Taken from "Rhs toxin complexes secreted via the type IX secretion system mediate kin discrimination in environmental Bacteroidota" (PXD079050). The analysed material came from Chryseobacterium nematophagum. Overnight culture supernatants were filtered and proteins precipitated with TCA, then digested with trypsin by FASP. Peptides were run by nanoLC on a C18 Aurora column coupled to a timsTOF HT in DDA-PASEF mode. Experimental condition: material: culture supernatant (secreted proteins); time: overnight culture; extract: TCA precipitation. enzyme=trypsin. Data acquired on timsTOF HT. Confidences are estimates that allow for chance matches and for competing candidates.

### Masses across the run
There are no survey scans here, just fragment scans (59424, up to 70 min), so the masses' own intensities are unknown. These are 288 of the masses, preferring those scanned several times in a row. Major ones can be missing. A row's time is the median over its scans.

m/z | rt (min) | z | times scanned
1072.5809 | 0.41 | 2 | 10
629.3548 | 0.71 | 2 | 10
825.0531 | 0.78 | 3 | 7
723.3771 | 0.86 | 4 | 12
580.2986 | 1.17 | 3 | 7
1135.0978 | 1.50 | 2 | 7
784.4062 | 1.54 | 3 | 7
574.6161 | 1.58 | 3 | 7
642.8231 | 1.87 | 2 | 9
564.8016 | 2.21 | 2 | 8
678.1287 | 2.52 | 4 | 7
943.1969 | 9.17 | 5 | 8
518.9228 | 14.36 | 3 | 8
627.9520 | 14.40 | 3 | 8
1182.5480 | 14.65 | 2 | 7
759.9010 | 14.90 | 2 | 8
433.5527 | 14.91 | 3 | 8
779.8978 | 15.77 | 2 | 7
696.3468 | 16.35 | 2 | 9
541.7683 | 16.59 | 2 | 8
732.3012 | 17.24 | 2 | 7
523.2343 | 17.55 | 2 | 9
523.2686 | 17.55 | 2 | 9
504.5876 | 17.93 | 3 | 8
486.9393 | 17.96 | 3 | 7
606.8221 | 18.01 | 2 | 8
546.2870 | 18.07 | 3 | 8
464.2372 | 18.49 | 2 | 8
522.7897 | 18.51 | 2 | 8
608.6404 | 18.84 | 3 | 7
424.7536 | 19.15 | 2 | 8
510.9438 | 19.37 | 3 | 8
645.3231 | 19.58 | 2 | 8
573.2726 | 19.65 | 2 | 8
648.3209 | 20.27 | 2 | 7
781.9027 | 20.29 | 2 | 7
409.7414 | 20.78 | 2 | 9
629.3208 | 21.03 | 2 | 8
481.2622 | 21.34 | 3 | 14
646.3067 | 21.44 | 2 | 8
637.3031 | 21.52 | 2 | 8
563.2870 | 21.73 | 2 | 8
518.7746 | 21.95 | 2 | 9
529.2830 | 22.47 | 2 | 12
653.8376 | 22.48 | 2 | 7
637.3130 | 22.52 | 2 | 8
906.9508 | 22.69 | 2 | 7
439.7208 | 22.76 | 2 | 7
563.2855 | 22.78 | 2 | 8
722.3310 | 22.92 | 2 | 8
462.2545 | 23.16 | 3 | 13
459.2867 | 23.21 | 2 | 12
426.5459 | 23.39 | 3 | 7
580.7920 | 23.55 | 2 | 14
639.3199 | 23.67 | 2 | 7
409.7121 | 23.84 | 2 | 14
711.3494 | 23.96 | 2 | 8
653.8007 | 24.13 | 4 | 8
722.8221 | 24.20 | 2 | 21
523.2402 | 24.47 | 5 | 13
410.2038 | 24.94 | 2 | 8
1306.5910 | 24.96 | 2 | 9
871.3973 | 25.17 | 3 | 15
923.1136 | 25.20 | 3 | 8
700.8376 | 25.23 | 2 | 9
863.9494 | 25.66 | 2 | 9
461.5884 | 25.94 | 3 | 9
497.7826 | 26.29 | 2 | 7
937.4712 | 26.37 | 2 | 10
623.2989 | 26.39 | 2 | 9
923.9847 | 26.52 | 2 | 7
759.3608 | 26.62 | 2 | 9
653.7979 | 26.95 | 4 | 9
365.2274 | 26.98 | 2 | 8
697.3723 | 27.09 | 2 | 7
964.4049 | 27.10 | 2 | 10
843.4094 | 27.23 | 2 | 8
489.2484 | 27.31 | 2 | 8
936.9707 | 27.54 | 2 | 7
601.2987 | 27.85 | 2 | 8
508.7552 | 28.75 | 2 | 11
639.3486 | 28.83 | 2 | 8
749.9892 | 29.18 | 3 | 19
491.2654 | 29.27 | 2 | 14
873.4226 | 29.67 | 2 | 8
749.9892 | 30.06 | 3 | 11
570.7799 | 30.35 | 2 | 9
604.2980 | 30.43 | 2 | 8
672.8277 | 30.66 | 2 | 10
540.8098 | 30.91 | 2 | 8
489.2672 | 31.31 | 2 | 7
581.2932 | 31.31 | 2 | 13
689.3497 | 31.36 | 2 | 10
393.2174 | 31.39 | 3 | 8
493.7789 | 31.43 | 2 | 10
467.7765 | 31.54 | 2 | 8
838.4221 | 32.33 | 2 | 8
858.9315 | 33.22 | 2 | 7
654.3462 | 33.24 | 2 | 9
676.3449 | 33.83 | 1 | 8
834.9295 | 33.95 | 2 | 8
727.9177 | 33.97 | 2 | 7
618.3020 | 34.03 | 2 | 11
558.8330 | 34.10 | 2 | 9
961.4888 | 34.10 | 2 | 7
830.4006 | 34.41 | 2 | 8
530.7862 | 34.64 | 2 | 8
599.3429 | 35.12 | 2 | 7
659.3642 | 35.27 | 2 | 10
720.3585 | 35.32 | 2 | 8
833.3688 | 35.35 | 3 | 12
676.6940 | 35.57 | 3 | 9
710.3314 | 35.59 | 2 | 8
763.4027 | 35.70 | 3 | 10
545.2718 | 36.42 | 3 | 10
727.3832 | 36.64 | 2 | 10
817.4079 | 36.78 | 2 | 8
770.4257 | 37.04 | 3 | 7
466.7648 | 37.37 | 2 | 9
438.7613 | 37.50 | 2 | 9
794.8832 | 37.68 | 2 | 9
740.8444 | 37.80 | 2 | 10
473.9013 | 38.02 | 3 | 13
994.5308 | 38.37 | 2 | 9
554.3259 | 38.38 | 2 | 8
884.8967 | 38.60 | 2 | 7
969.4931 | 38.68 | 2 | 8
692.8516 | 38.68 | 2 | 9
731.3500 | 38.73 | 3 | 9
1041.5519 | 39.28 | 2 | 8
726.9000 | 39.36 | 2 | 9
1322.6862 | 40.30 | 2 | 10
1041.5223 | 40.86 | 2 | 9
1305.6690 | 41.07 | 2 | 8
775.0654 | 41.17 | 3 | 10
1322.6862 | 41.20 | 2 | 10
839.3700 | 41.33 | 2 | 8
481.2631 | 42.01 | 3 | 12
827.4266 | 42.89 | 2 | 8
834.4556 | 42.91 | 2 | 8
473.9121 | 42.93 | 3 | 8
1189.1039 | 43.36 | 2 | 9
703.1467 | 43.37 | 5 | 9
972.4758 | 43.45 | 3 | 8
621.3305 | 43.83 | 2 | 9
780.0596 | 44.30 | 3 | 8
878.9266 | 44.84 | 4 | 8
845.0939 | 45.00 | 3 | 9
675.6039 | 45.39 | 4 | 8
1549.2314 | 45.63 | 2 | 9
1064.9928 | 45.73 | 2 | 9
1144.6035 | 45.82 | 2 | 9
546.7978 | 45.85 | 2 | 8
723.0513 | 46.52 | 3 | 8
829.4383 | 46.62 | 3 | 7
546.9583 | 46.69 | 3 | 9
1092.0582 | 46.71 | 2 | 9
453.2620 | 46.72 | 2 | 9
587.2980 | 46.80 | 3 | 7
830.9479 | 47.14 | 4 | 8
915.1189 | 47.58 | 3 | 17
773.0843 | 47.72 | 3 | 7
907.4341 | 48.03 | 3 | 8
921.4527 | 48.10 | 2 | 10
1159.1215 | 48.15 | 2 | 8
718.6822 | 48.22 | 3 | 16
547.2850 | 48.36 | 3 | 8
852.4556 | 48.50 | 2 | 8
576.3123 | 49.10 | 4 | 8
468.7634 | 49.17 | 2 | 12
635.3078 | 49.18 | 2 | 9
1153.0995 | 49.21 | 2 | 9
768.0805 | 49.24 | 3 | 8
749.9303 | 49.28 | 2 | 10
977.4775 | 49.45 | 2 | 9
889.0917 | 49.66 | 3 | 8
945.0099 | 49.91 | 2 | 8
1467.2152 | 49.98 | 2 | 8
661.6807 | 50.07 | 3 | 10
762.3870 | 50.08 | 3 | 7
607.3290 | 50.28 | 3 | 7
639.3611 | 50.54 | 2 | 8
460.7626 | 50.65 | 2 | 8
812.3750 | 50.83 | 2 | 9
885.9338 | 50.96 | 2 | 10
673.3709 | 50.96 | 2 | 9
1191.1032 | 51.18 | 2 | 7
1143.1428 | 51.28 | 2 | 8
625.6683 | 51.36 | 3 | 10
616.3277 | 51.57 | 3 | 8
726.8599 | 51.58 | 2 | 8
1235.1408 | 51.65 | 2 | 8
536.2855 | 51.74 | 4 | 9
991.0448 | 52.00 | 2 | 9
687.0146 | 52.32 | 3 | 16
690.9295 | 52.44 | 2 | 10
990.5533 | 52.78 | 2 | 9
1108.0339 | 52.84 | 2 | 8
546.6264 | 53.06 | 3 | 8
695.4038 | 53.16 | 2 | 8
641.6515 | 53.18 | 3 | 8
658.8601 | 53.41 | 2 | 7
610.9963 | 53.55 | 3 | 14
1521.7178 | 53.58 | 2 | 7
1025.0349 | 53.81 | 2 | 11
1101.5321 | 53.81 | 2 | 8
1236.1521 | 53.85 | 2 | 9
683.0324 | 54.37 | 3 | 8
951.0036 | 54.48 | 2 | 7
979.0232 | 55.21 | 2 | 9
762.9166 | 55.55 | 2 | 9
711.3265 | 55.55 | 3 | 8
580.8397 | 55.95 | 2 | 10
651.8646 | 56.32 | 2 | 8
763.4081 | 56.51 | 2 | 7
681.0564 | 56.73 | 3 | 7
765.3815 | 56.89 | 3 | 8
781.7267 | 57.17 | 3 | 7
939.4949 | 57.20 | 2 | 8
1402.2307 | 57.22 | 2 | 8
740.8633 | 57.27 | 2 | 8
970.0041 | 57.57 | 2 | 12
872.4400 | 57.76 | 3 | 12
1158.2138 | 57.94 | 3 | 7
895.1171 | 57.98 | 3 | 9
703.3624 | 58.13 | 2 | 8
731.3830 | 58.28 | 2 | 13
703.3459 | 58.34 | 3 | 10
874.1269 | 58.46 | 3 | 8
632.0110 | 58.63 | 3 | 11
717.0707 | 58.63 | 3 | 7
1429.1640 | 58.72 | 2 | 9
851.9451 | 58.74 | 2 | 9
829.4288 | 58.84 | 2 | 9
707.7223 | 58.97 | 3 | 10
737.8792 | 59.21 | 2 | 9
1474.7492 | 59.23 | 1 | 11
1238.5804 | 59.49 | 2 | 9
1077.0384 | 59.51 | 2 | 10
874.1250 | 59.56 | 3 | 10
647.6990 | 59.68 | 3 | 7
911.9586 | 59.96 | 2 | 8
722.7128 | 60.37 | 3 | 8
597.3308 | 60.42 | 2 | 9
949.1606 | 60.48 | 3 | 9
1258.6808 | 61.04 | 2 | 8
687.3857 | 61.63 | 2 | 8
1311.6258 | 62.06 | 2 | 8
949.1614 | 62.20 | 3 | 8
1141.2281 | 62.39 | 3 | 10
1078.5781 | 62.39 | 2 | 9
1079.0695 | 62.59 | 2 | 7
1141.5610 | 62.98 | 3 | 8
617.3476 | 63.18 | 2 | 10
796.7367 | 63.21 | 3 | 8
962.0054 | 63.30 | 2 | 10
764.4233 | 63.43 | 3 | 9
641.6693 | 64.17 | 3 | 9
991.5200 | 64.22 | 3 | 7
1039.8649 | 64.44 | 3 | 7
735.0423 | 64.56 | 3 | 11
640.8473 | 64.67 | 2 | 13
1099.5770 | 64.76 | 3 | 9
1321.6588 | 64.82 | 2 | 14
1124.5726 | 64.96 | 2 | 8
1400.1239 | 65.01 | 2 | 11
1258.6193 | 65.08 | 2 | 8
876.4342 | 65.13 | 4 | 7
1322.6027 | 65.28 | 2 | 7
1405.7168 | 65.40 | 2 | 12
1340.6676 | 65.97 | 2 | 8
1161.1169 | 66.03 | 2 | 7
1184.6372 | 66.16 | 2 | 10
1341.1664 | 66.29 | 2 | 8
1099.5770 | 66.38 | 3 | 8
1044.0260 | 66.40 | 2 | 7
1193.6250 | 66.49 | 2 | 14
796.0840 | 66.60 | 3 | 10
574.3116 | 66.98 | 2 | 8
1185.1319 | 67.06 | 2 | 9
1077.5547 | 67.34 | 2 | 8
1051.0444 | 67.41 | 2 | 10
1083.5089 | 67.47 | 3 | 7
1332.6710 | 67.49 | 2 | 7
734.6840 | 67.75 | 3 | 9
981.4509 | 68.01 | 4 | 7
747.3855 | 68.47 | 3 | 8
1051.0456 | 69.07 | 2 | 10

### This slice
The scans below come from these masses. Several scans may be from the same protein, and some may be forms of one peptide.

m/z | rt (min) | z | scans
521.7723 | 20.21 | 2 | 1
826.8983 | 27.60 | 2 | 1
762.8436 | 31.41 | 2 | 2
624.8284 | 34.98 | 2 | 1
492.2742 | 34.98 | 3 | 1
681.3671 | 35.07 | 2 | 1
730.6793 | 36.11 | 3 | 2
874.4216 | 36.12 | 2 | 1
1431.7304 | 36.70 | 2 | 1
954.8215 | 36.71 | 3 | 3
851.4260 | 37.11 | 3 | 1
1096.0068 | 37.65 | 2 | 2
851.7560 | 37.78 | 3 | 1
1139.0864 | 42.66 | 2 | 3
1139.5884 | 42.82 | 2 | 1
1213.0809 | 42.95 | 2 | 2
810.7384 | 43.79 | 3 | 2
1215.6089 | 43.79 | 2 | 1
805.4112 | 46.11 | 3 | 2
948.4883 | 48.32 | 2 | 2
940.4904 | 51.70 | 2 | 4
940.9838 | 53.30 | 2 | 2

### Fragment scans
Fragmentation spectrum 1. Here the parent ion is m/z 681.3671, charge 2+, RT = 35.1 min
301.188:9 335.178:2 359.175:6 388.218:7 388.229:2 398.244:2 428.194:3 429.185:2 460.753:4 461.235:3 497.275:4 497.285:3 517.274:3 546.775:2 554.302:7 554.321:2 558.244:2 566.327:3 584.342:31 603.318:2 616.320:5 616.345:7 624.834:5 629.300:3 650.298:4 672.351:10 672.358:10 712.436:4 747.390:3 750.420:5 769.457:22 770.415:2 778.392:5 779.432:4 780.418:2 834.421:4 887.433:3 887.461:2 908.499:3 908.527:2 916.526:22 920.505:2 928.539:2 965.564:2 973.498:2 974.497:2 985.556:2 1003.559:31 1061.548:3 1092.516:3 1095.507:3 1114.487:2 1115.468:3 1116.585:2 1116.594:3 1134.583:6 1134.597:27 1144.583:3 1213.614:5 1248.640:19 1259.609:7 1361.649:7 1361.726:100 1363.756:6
Leading candidate: LNMSFGKPVSPGK
Confidence in the match: high, 99%
Source protein: Peptidase S8 (D1632_14605, A0A3M7L7S0)
Fragment annotation: 301.19: y3, 359.18: b3, 388.22: y4, 428.19: b4-H2O, 429.19: b4-NH3, 566.33: y6-H2O, 584.34: y6, 650.30: b6, 672.36: prec-H2O++, 712.44: y7, 769.46: y8, 778.39: b7, 916.53: y9, 985.56: y10-H2O, 1003.56: y10, 1061.55: b10, 1116.59: y11-H2O, 1134.60: y11, 1248.64: y12, 1361.73: prec

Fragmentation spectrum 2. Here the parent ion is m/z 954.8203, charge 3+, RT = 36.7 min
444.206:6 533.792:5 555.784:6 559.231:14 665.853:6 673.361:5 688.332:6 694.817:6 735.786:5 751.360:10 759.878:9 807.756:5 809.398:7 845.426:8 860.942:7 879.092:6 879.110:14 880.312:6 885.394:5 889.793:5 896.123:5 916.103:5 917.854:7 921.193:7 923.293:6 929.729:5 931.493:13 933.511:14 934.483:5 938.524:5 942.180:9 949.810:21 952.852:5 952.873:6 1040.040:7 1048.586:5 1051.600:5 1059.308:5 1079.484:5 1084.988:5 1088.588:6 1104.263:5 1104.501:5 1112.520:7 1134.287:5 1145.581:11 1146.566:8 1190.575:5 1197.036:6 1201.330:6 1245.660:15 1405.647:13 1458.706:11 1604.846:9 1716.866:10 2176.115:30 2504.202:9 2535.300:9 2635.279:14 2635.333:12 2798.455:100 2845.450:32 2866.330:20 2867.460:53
Leading candidate: NITDDKPFVNNM(ox)IVVGASTNKNDALR
Confidence in the match: fairly high, 90%
Source protein: Peptidase S8 (D1632_14605, A0A3M7L7S0)
Fragment annotation: 444.21: b4, 559.23: b5, 694.82: b12-NH3++, 751.36: b13-NH3++, 759.88: b13++, 809.40: b14++, 845.43: y23+++, 879.11: y24+++, 931.49: y8, 1040.04: y19++, 1146.57: y11, 1245.66: y12, 1405.65: b12, 1604.85: y15, 1716.87: b15, 2176.12: y20, 2504.20: b23, 2635.33: y24

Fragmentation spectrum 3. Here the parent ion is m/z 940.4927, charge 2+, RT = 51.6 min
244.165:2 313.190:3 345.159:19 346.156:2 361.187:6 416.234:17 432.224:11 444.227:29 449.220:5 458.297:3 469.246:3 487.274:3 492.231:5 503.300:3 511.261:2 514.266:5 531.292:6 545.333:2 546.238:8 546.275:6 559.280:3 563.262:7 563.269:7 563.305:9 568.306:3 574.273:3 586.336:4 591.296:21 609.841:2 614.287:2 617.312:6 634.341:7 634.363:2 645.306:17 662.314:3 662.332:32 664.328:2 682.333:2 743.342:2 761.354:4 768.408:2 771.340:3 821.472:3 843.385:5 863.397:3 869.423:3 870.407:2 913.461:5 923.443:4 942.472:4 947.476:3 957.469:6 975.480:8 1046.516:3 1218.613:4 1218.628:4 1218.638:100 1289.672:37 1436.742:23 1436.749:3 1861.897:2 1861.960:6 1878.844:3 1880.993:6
Leading candidate: MVNVFAPGQDIYSTIPK
Confidence in the match: high, 99%
Source protein: Peptidase S8 (D1632_14605, A0A3M7L7S0)
Fragment annotation: 244.17: y2, 345.16: b3, 361.19: int(NVF), 416.23: a4, 432.22: int(NVFA), 444.23: b4, 458.30: y4, 545.33: y5, 574.27: b5-NH3, 591.30: b5, 634.34: a6, 645.31: b6-NH3, 662.33: b6, 768.41: y14++, 821.47: y7, 1218.64: y11, 1289.67: y12, 1436.74: y13

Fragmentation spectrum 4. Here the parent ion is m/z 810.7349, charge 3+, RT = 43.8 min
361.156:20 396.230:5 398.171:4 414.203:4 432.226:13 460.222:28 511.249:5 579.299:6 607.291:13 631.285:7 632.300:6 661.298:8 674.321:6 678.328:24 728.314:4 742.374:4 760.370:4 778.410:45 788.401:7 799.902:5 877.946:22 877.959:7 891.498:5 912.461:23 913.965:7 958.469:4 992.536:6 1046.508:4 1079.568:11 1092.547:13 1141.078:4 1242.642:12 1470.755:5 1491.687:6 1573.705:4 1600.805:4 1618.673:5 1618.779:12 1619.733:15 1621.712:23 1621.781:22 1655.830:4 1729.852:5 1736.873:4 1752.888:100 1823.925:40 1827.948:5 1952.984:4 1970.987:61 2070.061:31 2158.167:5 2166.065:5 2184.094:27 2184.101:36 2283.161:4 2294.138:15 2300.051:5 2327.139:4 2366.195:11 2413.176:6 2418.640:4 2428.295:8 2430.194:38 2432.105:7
Leading candidate: M(ox)VNVFAPGQDIYSTIPKNEYK
Confidence in the match: high, 99%
Source protein: Peptidase S8 (D1632_14605, A0A3M7L7S0)
Fragment annotation: 361.16: b3, 432.23: a4, 460.22: b4, 511.25: int(PGQDI), 579.30: a5, 607.29: b5, 632.30: int(PKNEY), 661.30: b6-NH3, 678.33: b6, 778.41: y6, 799.90: y13++, 891.50: y7, 912.46: y16++, 992.54: y8, 1079.57: y9, 1092.55: y19++, 1242.64: y10, 1470.76: y12, 1655.83: y14, 1752.89: y15, 1823.93: y16, 1952.98: y17-H2O, 1970.99: y17, 2070.06: y18, 2166.07: y19-H2O, 2184.09: y19, 2283.16: y20, 2430.19: prec

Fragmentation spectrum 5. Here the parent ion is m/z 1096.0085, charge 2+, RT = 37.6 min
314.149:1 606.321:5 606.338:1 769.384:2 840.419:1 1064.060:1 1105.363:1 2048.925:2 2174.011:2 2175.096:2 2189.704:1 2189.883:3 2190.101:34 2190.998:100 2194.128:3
Leading candidate: AAGNEN(deam)EDVAEHLAYPTNFK
Confidence in the match: low, 40%
Runners-up: AAGNENEDVAEHLAYPTNFK selected as M+1, very low, 25%; AAGN(deam)ENEDVAEHLAYPTNFK, very low, 10%
Source protein: Peptidase S8 (D1632_14605, A0A3M7L7S0), if the peptide is right
Fragment annotation, taking the likeliest candidate: 606.32: y5, 769.38: y6, 840.42: y7, 2048.93: y18

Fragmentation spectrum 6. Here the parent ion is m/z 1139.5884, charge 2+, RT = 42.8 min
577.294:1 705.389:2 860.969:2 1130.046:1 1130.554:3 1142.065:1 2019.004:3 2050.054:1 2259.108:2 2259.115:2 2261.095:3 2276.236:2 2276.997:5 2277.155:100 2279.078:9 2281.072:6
Leading candidate: NITDDKPFVNNMIVVGASTNK selected as M+1
Confidence in the match: low, 55%
Source protein: Peptidase S8 (D1632_14605, A0A3M7L7S0), if the peptide is right
Fragment annotation: 577.29: y6, 1130.55: prec-NH3++, 2050.05: y19, 2277.16: prec

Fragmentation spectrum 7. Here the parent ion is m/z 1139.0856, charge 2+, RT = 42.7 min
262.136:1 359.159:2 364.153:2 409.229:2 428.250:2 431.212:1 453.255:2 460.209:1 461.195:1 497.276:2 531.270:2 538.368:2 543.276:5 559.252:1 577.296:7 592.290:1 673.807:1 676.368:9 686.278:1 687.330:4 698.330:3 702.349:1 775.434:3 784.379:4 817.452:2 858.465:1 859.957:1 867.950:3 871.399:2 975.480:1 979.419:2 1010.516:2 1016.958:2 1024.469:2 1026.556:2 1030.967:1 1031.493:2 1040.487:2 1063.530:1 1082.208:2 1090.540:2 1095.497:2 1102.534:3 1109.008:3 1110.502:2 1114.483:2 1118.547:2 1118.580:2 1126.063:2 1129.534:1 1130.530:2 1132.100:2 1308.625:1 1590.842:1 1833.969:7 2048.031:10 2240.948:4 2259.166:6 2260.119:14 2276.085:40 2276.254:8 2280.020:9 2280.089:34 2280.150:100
Leading candidate: NITDDKPFVNNMIVVGASTNK
Confidence in the match: fairly high, 90%
Source protein: Peptidase S8 (D1632_14605, A0A3M7L7S0)
Fragment annotation: 577.30: y6, 676.37: y7, 687.33: b6, 775.43: y8, 784.38: b7, 859.96: y16++, 1590.84: y15, 1833.97: y17

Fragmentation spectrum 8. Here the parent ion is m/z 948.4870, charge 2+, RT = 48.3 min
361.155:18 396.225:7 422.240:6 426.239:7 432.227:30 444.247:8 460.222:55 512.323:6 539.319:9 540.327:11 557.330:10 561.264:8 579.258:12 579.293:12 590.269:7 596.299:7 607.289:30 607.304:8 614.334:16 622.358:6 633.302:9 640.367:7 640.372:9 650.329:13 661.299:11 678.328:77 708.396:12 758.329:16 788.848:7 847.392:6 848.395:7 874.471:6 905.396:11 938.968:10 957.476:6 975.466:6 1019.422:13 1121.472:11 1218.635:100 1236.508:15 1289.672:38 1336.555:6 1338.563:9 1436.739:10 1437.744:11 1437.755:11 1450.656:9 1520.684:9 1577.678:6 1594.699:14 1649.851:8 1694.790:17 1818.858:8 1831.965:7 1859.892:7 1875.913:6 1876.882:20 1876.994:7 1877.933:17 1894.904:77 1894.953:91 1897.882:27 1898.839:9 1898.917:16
Relative to scan 3, the neutral mass is about 15.99 Da heavier. The peaks in common include scan 3's y11, y12 and y13. Shifted by that mass: that scan's b3 to 361.16, b4 to 460.22, b5 to 607.29, b6 to 678.33.
Leading candidate: M(ox)VNVFAPGQDIYSTIPK
Confidence in the match: fairly high, 85%
Source protein: Peptidase S8 (D1632_14605, A0A3M7L7S0)
Fragment annotation: 361.16: b3, 396.23: b4-CH4SO, 432.23: a4, 460.22: b4, 579.29: a5, 590.27: b5-NH3, 607.29: b5, 650.33: a6, 661.30: b6-NH3, 678.33: b6, 708.40: y6, 1218.64: y11, 1289.67: y12, 1436.74: y13, 1437.74: y13 isotope, 1437.76: y13 isotope, 1649.85: y15

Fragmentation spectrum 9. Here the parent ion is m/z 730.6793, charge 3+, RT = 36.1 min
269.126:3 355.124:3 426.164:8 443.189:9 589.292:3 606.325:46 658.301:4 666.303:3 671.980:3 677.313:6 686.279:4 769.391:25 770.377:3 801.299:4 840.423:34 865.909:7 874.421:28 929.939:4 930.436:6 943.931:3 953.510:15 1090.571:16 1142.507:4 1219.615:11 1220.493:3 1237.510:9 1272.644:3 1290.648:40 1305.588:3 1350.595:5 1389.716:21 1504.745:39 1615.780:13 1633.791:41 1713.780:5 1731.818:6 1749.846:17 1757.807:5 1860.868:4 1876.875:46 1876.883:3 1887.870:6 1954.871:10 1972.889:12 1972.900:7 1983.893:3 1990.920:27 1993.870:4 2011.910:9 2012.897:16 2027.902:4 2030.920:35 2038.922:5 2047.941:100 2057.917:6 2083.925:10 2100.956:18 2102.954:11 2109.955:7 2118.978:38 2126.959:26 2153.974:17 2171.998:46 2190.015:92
Leading candidate: AAGNENEDVAEHLAYPTNFK
Confidence in the match: high, 99%
Source protein: Peptidase S8 (D1632_14605, A0A3M7L7S0)
Fragment annotation: 426.16: b5-NH3, 443.19: b5, 606.33: y5, 686.28: b7, 769.39: y6, 801.30: b8, 840.42: y7, 865.91: y15-NH3++, 874.42: y15++, 929.94: y16-H2O++, 930.44: y16-NH3++, 953.51: y8, 1090.57: y9, 1219.62: y10, 1220.49: b12-NH3, 1237.51: b12, 1272.64: y11-H2O, 1290.65: y11, 1350.60: b13, 1389.72: y12, 1504.75: y13, 1615.78: y14-H2O, 1633.79: y14, 1876.88: y16, 1972.90: y17-H2O, 1990.92: y17, 2030.92: y18-NH3, 2047.94: y18, 2100.96: y19-H2O, 2118.98: y19, 2190.02: prec

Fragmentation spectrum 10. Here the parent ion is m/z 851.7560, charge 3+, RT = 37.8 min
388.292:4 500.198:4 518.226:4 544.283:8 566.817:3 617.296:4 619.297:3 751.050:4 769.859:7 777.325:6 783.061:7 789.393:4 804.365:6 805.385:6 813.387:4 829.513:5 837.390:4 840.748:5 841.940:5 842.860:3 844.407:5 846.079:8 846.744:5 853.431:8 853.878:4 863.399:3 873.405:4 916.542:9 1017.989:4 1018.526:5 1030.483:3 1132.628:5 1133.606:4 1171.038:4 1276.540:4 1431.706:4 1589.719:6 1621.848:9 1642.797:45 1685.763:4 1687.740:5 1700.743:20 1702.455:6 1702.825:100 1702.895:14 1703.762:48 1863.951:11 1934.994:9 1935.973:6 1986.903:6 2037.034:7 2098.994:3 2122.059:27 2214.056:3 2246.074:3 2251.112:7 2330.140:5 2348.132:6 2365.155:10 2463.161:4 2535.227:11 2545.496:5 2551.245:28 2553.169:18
Leading candidate: TSNQSTANQFNDLSQ(deam)SGGVIDLKK
Confidence in the match: fairly high, 85%
Source protein: Peptidase S8 (D1632_14605, A0A3M7L7S0)
Fragment annotation: 388.29: y3, 518.23: b5, 566.82: y11++, 751.05: y21+++, 829.51: y8, 846.08: prec-NH3+++, 916.54: y9, 1018.53: y19++, 1132.63: y11, 1621.85: y15, 1863.95: y17, 1934.99: y18, 2251.11: y21, 2348.13: y22-NH3, 2365.16: y22

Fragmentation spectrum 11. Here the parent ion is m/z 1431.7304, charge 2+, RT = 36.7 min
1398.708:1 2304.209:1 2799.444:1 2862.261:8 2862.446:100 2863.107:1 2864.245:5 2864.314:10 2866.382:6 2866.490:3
Leading candidate: NITDDKPFVNNM(ox)IVVGASTNKNDALR
Confidence in the match: low, 60%
Source protein: Peptidase S8 (D1632_14605, A0A3M7L7S0), if the peptide is right
Fragment annotation: 2304.21: y21, 2862.45: prec

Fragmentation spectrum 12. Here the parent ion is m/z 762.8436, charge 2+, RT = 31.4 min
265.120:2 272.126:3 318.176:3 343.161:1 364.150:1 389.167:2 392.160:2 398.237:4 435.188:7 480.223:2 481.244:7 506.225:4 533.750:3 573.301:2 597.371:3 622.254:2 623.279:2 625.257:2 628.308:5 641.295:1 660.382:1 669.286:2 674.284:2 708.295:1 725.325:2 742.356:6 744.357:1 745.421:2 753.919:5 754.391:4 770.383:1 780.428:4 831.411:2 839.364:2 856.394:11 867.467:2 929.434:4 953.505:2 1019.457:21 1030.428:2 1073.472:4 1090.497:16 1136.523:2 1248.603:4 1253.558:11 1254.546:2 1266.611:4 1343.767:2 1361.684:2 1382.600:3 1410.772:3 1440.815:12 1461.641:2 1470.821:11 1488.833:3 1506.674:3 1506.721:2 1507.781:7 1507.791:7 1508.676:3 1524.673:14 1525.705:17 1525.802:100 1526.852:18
Leading candidate: AAEYAYNNFYNGK
Confidence in the match: high, 99%
Source protein: Peptidase S8 (D1632_14605, A0A3M7L7S0)
Fragment annotation: 272.13: b3, 318.18: y3, 364.15: int(AEY), 435.19: b4, 481.24: y4, 506.23: b5, 628.31: y5, 641.30: a6, 669.29: b6, 725.33: y6-NH3, 742.36: y6, 839.36: y7-NH3, 856.39: y7, 1019.46: y8, 1073.47: y9-NH3, 1090.50: y9, 1253.56: y10, 1382.60: y11, 1524.67: prec

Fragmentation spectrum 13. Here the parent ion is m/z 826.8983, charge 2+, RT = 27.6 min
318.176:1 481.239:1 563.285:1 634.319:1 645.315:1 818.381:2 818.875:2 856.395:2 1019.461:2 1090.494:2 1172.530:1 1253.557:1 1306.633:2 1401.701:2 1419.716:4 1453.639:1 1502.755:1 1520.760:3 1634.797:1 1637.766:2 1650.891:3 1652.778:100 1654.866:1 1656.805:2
Against scan 12, this peptide measures about 128.11 Da heavier. Recurring here: that scan's y3, y4, y7, y8, y9 and y10. Shifted by that mass: that scan's b4 to 563.29 (b5 here), b5 to 634.32 (b6 here).
Leading candidate: KAAEYAYNNFYNGK
Confidence in the match: fairly high, 90%
Source protein: Peptidase S8 (D1632_14605, A0A3M7L7S0)
Fragment annotation: 318.18: y3, 481.24: y4, 563.29: b5, 634.32: b6, 818.38: prec-NH3++, 856.40: y7, 1019.46: y8, 1090.49: y9, 1172.53: b10, 1253.56: y10, 1453.64: y12, 1652.78: prec

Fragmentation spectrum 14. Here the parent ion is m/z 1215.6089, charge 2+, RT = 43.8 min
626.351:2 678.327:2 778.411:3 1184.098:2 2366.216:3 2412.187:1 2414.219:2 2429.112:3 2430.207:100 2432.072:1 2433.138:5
Leading candidate: M(ox)VNVFAPGQDIYSTIPKNEYK
Confidence in the match: low, 60%
Source protein: Peptidase S8 (D1632_14605, A0A3M7L7S0), if the peptide is right
Fragment annotation: 678.33: b6, 778.41: y6, 2430.21: prec

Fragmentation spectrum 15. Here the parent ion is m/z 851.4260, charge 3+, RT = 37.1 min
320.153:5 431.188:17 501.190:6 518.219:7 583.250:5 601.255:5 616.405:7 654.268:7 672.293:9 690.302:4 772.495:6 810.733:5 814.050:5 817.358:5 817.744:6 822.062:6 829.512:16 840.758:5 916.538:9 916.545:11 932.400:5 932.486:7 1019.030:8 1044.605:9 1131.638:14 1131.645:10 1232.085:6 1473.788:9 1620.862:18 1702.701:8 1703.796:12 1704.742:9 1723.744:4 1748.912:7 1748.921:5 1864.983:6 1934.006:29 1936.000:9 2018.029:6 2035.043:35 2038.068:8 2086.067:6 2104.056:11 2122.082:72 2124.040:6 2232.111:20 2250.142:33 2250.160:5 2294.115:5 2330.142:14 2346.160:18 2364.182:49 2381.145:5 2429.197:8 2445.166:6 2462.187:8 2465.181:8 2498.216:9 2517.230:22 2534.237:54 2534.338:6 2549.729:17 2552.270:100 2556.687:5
Relative to scan 10, this peptide measures about 0.99 Da lighter. The peaks in common include scan 10's b5, y8 and y9. Moved by the same mass: that scan's y11 to 1131.64, y15 to 1620.86, y18 to 1934.01, y21 to 2250.14, y22 to 2364.18.
Leading candidate: TSNQSTANQFNDLSQSGGVIDLKK
Confidence in the match: high, 99%
Source protein: Peptidase S8 (D1632_14605, A0A3M7L7S0)
Fragment annotation: 431.19: b4, 501.19: b5-NH3, 518.22: b5, 601.26: b6-H2O, 616.41: y5, 672.29: b7-H2O, 690.30: b7, 772.50: y7, 817.74: y23+++, 829.51: y8, 916.55: y9, 932.40: b9, 1044.61: y10, 1131.64: y11, 1473.79: y14, 1620.86: y15, 1723.74: b16, 1748.92: y16, 1934.01: y18, 2018.03: y19-NH3, 2035.04: y19, 2104.06: y20-H2O, 2122.08: y20, 2232.11: y21-H2O, 2250.14: y21, 2346.16: y22-H2O, 2364.18: y22, 2552.27: prec

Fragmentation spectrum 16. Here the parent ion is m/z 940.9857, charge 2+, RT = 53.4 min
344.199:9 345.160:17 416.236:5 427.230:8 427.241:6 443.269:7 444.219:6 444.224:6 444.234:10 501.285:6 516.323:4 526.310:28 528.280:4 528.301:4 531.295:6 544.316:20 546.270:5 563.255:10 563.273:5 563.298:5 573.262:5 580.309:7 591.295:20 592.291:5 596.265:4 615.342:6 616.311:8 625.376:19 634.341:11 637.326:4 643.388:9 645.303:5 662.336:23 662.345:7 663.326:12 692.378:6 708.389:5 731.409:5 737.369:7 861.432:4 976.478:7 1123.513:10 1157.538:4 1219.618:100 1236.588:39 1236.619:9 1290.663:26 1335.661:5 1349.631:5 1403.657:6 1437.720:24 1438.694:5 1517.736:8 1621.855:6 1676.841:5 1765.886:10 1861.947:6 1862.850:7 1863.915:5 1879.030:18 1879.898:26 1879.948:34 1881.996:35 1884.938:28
Against scan 3, this peptide measures about 0.99 Da heavier. Shared peaks include scan 3's b3, b4, b5 and b6. Moved by the same mass: scan 3's y11 to 1219.62, y12 to 1290.66, y13 to 1437.72.
Leading candidate: MVNVFAPGQ(deam)DIYSTIPK
Confidence in the match: medium, 75%
Source protein: Peptidase S8 (D1632_14605, A0A3M7L7S0), if the peptide is right
Fragment annotation: 345.16: b3, 444.22: b4, 528.30: y5-NH3, 563.30: a5, 591.30: b5, 634.34: a6, 637.33: y12-NH3++, 645.30: b6-NH3, 662.34: b6, 708.39: y6, 1219.62: y11, 1290.66: y12, 1437.72: y13

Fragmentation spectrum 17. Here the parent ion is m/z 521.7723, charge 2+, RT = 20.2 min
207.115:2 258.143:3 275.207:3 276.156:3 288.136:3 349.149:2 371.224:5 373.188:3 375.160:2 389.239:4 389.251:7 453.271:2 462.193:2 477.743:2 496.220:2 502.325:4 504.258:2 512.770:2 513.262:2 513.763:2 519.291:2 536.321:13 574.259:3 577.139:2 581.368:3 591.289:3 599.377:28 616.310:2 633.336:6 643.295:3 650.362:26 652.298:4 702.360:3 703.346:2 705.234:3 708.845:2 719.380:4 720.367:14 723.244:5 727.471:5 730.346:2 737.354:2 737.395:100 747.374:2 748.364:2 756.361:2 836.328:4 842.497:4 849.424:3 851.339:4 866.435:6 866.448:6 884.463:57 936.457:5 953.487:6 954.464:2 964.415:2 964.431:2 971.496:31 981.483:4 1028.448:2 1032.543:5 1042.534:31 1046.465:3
Leading candidate: ASFSNFNKK
Confidence in the match: high, 99%
Source protein: Peptidase S8 (D1632_14605, A0A3M7L7S0)
Fragment annotation: 275.21: y2, 288.14: b3-H2O, 349.15: int(FSN), 389.25: y3, 477.74: y8-NH3++, 496.22: int(FSNF), 504.26: int(NFNK), 512.77: prec-H2O++, 513.26: prec-NH3++, 513.76: prec-NH3++ isotope, 519.29: y4-NH3, 536.32: y4, 633.34: y5-NH3, 650.36: y5, 719.38: y6-H2O, 720.37: y6-NH3, 737.40: y6, 866.45: y7-H2O, 884.46: y7, 953.49: y8-H2O, 954.46: y8-NH3, 971.50: y8, 1042.53: prec

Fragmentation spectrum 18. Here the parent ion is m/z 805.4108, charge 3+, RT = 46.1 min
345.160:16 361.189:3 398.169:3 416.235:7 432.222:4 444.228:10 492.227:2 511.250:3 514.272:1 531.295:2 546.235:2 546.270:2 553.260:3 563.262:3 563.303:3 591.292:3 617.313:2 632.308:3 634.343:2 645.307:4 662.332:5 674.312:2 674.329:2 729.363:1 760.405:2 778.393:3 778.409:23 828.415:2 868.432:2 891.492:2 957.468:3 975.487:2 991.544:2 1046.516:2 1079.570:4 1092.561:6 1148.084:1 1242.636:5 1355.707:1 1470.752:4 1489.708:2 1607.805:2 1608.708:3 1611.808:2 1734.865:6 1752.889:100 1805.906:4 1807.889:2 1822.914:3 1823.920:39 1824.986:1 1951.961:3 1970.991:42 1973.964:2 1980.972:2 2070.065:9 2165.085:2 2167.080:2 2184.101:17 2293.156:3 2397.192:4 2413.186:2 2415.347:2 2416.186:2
Compared with scan 4, the neutral mass is about 15.97 Da lighter. Shared peaks include that scan's y10, y12, y15, y16, y17, y18, y19 and y19++.
Leading candidate: MVNVFAPGQDIYSTIPKNEYK
Confidence in the match: high, 99%
Source protein: Peptidase S8 (D1632_14605, A0A3M7L7S0)
Fragment annotation: 345.16: b3, 361.19: int(NVF), 398.17: int(PGQD), 416.24: a4, 432.22: int(NVFA), 444.23: b4, 511.25: int(PGQDI), 553.26: y4, 563.30: a5, 591.29: b5, 632.31: int(PKNEY), 634.34: a6, 645.31: b6-NH3, 662.33: b6, 674.31: int(PGQDIY), 760.41: y6-H2O, 778.41: y6, 828.42: y14++, 868.43: y15-NH3++, 891.49: y7, 1079.57: y9, 1092.56: y19++, 1242.64: y10, 1355.71: y11, 1470.75: y12, 1734.87: y15-H2O, 1752.89: y15, 1805.91: y16-H2O, 1823.92: y16, 1970.99: y17, 2070.07: y18, 2167.08: y19-NH3, 2184.10: y19

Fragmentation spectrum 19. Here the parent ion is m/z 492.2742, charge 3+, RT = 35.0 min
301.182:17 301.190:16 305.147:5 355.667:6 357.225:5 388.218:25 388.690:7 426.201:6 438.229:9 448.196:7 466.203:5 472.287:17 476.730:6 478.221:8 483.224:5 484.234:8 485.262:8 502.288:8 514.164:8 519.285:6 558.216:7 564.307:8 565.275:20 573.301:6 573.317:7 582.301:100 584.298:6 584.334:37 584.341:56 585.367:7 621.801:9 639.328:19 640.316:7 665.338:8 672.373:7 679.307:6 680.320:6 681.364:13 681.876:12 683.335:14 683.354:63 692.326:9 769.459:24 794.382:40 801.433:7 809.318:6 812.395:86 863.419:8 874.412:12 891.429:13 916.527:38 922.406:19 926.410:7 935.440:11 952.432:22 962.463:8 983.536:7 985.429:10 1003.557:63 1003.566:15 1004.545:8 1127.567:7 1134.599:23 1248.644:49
Relative to scan 1, the neutral mass is about 113.08 Da heavier. The peaks in common include that scan's y3, y4, y6, y8, y9, y10, y11 and y12.
Leading candidate: ILNMSFGKPVSPGK
Confidence in the match: high, 99%
Source protein: Peptidase S8 (D1632_14605, A0A3M7L7S0)
Fragment annotation: 301.19: y3, 388.22: y4, 502.29: y10++, 584.34: y6, 681.36: y13++, 769.46: y8, 916.53: y9, 1003.56: y10, 1134.60: y11, 1248.64: y12

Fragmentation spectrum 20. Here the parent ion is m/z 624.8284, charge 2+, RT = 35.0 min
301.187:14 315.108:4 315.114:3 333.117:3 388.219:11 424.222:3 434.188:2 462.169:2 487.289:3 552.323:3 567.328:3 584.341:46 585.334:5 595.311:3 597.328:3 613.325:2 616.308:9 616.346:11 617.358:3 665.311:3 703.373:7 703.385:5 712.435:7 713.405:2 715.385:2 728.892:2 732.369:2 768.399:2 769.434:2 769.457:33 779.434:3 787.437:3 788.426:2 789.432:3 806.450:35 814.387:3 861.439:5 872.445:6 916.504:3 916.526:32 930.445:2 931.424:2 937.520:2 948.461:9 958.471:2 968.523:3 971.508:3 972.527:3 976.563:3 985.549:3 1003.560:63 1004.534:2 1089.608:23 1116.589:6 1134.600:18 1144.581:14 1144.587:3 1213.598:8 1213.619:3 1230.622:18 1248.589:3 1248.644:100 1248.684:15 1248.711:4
Compared with scan 1, this peptide measures about 113.08 Da lighter. The peaks in common include that scan's y3, y4, y6, y7, y8, y9, y10 and y11. Moved by the same mass: scan 1's b7 to 665.31 (b6 here), b10 to 948.46 (b9 here).
Leading candidate: NMSFGKPVSPGK
Confidence in the match: high, 99%
Source protein: Peptidase S8 (D1632_14605, A0A3M7L7S0)
Fragment annotation: 301.19: y3, 315.11: b3-H2O, 388.22: y4, 487.29: y5, 584.34: y6, 616.31: prec-NH3++, 665.31: b6, 712.44: y7, 769.46: y8, 916.53: y9, 930.45: b9-H2O, 948.46: b9, 985.55: y10-H2O, 1003.56: y10, 1116.59: y11-H2O, 1134.60: y11, 1248.64: prec

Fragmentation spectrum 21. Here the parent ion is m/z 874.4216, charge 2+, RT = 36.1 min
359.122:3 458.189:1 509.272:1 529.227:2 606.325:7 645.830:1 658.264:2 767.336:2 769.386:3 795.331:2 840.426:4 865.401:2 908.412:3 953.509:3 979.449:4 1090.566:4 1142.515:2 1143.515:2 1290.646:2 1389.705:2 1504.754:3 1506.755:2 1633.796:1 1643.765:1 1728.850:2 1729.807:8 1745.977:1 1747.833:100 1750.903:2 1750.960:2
Relative to scan 9, this peptide measures about 442.19 Da lighter. Recurring here: that scan's y6, y7, y8, y9, y11, y12, y13 and y14. Shifted by that mass: that scan's b8 to 359.12 (b3 here), b12 to 795.33 (b7 here), b13 to 908.41 (b8 here).
Leading candidate: NEDVAEHLAYPTNFK
Confidence in the match: high, 99%
Source protein: Peptidase S8 (D1632_14605, A0A3M7L7S0)
Fragment annotation: 359.12: b3, 458.19: b4, 509.27: y4, 529.23: b5, 606.33: y5, 645.83: y11++, 658.26: b6, 767.34: a7, 769.39: y6, 795.33: b7, 840.43: y7, 865.40: prec-H2O++, 908.41: b8, 953.51: y8, 979.45: b9, 1090.57: y9, 1142.52: b10, 1143.52: b10 isotope, 1290.65: y11, 1389.71: y12, 1504.75: y13, 1633.80: y14, 1747.83: prec

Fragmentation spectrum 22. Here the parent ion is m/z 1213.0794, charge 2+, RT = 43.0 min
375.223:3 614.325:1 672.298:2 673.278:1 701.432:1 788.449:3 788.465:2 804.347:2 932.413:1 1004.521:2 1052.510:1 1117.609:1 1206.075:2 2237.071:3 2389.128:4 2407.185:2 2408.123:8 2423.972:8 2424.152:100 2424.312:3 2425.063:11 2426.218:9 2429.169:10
Compared with scan 10, the neutral mass is about 128.10 Da lighter. Shifted by that mass: scan 10's y9 to 788.45 (y8 here), y11 to 1004.52 (y10 here), y22 to 2237.07 (y21 here).
Leading candidate: TSNQSTANQFNDLSQ(deam)SGGVIDLK
Confidence in the match: fairly high, 85%
Source protein: Peptidase S8 (D1632_14605, A0A3M7L7S0)
Fragment annotation: 375.22: y3, 672.30: b7-H2O, 673.28: b7-NH3, 788.45: y8, 804.35: b8, 932.41: b9, 1004.52: y10, 1117.61: y11, 2237.07: y21

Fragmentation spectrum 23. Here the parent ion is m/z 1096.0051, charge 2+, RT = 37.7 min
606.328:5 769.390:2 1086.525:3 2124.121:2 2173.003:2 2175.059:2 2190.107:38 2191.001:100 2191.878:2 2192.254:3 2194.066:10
Leading candidate: AAGN(deam)ENEDVAEHLAYPTNFK
Confidence in the match: very low, 25%
Runners-up: AAGNEN(deam)EDVAEHLAYPTNFK, very low, 20%; AAGNENEDVAEHLAYPTNFK selected as M+1, very low, 5%
Source protein: Peptidase S8 (D1632_14605, A0A3M7L7S0), if the peptide is right
Fragment annotation, taking the likeliest candidate: 606.33: y5, 769.39: y6, 2191.00: prec

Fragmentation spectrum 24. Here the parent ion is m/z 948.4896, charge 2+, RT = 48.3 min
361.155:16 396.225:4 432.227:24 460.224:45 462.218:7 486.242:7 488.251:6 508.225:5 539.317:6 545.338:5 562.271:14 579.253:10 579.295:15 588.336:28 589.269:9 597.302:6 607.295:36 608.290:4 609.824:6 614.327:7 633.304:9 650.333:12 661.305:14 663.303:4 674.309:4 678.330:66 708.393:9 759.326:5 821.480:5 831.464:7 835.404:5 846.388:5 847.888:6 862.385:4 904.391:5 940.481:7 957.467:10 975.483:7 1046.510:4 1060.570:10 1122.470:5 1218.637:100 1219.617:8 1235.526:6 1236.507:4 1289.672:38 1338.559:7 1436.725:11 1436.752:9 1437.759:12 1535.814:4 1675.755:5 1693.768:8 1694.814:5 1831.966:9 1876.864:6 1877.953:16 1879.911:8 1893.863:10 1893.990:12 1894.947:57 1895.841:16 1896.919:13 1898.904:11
Same precursor as scan 8 and at about the same time. Recurring here: that scan's b3, b4, b5, b6, y6, y11, y12 and y13.
Leading candidate: M(ox)VNVFAPGQDIYSTIPK
Confidence in the match: fairly high, 90%
Source protein: Peptidase S8 (D1632_14605, A0A3M7L7S0)
Fragment annotation: 361.16: b3, 396.23: b4-CH4SO, 432.23: a4, 460.22: b4, 545.34: y5, 579.30: a5, 607.30: b5, 609.82: y11++, 650.33: a6, 661.31: b6-NH3, 678.33: b6, 708.39: y6, 821.48: y7, 1218.64: y11, 1289.67: y12, 1436.75: y13, 1437.76: y13 isotope, 1535.81: y14

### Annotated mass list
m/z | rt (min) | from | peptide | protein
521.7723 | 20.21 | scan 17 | ASFSNFNKK | Peptidase S8 (A0A3M7L7S0)
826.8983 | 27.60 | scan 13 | KAAEYAYNNFYNGK | Peptidase S8 (A0A3M7L7S0)
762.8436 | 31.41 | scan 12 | AAEYAYNNFYNGK | Peptidase S8 (A0A3M7L7S0)
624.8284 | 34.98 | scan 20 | NMSFGKPVSPGK | Peptidase S8 (A0A3M7L7S0)
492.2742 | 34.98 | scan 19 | ILNMSFGKPVSPGK | Peptidase S8 (A0A3M7L7S0)
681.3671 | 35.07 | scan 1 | LNMSFGKPVSPGK | Peptidase S8 (A0A3M7L7S0)
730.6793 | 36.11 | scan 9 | AAGNENEDVAEHLAYPTNFK | Peptidase S8 (A0A3M7L7S0)
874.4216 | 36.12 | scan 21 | NEDVAEHLAYPTNFK | Peptidase S8 (A0A3M7L7S0)
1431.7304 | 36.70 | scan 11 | NITDDKPFVNNM(ox)IVVGASTNKNDALR (uncertain) | Peptidase S8 (A0A3M7L7S0), if the peptide is right
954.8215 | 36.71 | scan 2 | NITDDKPFVNNM(ox)IVVGASTNKNDALR | Peptidase S8 (A0A3M7L7S0)
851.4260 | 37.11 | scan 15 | TSNQSTANQFNDLSQSGGVIDLKK | Peptidase S8 (A0A3M7L7S0)
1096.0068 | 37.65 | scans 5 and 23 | AAGNEN(deam)EDVAEHLAYPTNFK (only a guess) | Peptidase S8 (A0A3M7L7S0), if the peptide is right
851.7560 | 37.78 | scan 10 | TSNQSTANQFNDLSQ(deam)SGGVIDLKK | Peptidase S8 (A0A3M7L7S0)
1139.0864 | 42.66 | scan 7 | NITDDKPFVNNMIVVGASTNK | Peptidase S8 (A0A3M7L7S0)
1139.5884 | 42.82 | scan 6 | NITDDKPFVNNMIVVGASTNK selected as M+1 (uncertain) | Peptidase S8 (A0A3M7L7S0), if the peptide is right
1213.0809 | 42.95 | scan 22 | TSNQSTANQFNDLSQ(deam)SGGVIDLK | Peptidase S8 (A0A3M7L7S0)
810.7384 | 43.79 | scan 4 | M(ox)VNVFAPGQDIYSTIPKNEYK | Peptidase S8 (A0A3M7L7S0)
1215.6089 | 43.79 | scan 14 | M(ox)VNVFAPGQDIYSTIPKNEYK (uncertain) | Peptidase S8 (A0A3M7L7S0), if the peptide is right
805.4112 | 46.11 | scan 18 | MVNVFAPGQDIYSTIPKNEYK | Peptidase S8 (A0A3M7L7S0)
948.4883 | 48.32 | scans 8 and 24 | M(ox)VNVFAPGQDIYSTIPK | Peptidase S8 (A0A3M7L7S0)
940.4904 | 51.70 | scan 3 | MVNVFAPGQDIYSTIPK | Peptidase S8 (A0A3M7L7S0)
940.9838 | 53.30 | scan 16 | MVNVFAPGQ(deam)DIYSTIPK (uncertain) | Peptidase S8 (A0A3M7L7S0), if the peptide is right

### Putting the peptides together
- Scans 1, 2, 3, 4, 7, 8, 9, 10, 12, 13, 15, 17, 18, 19, 20, 21, 22 and 24: 14 peptides of Peptidase S8 (D1632_14605, A0A3M7L7S0). These scans cover residues 358-371, 391-466 and 504-540 of its 556 residues. Scans 5, 6, 11, 14, 16 and 23 may belong here too.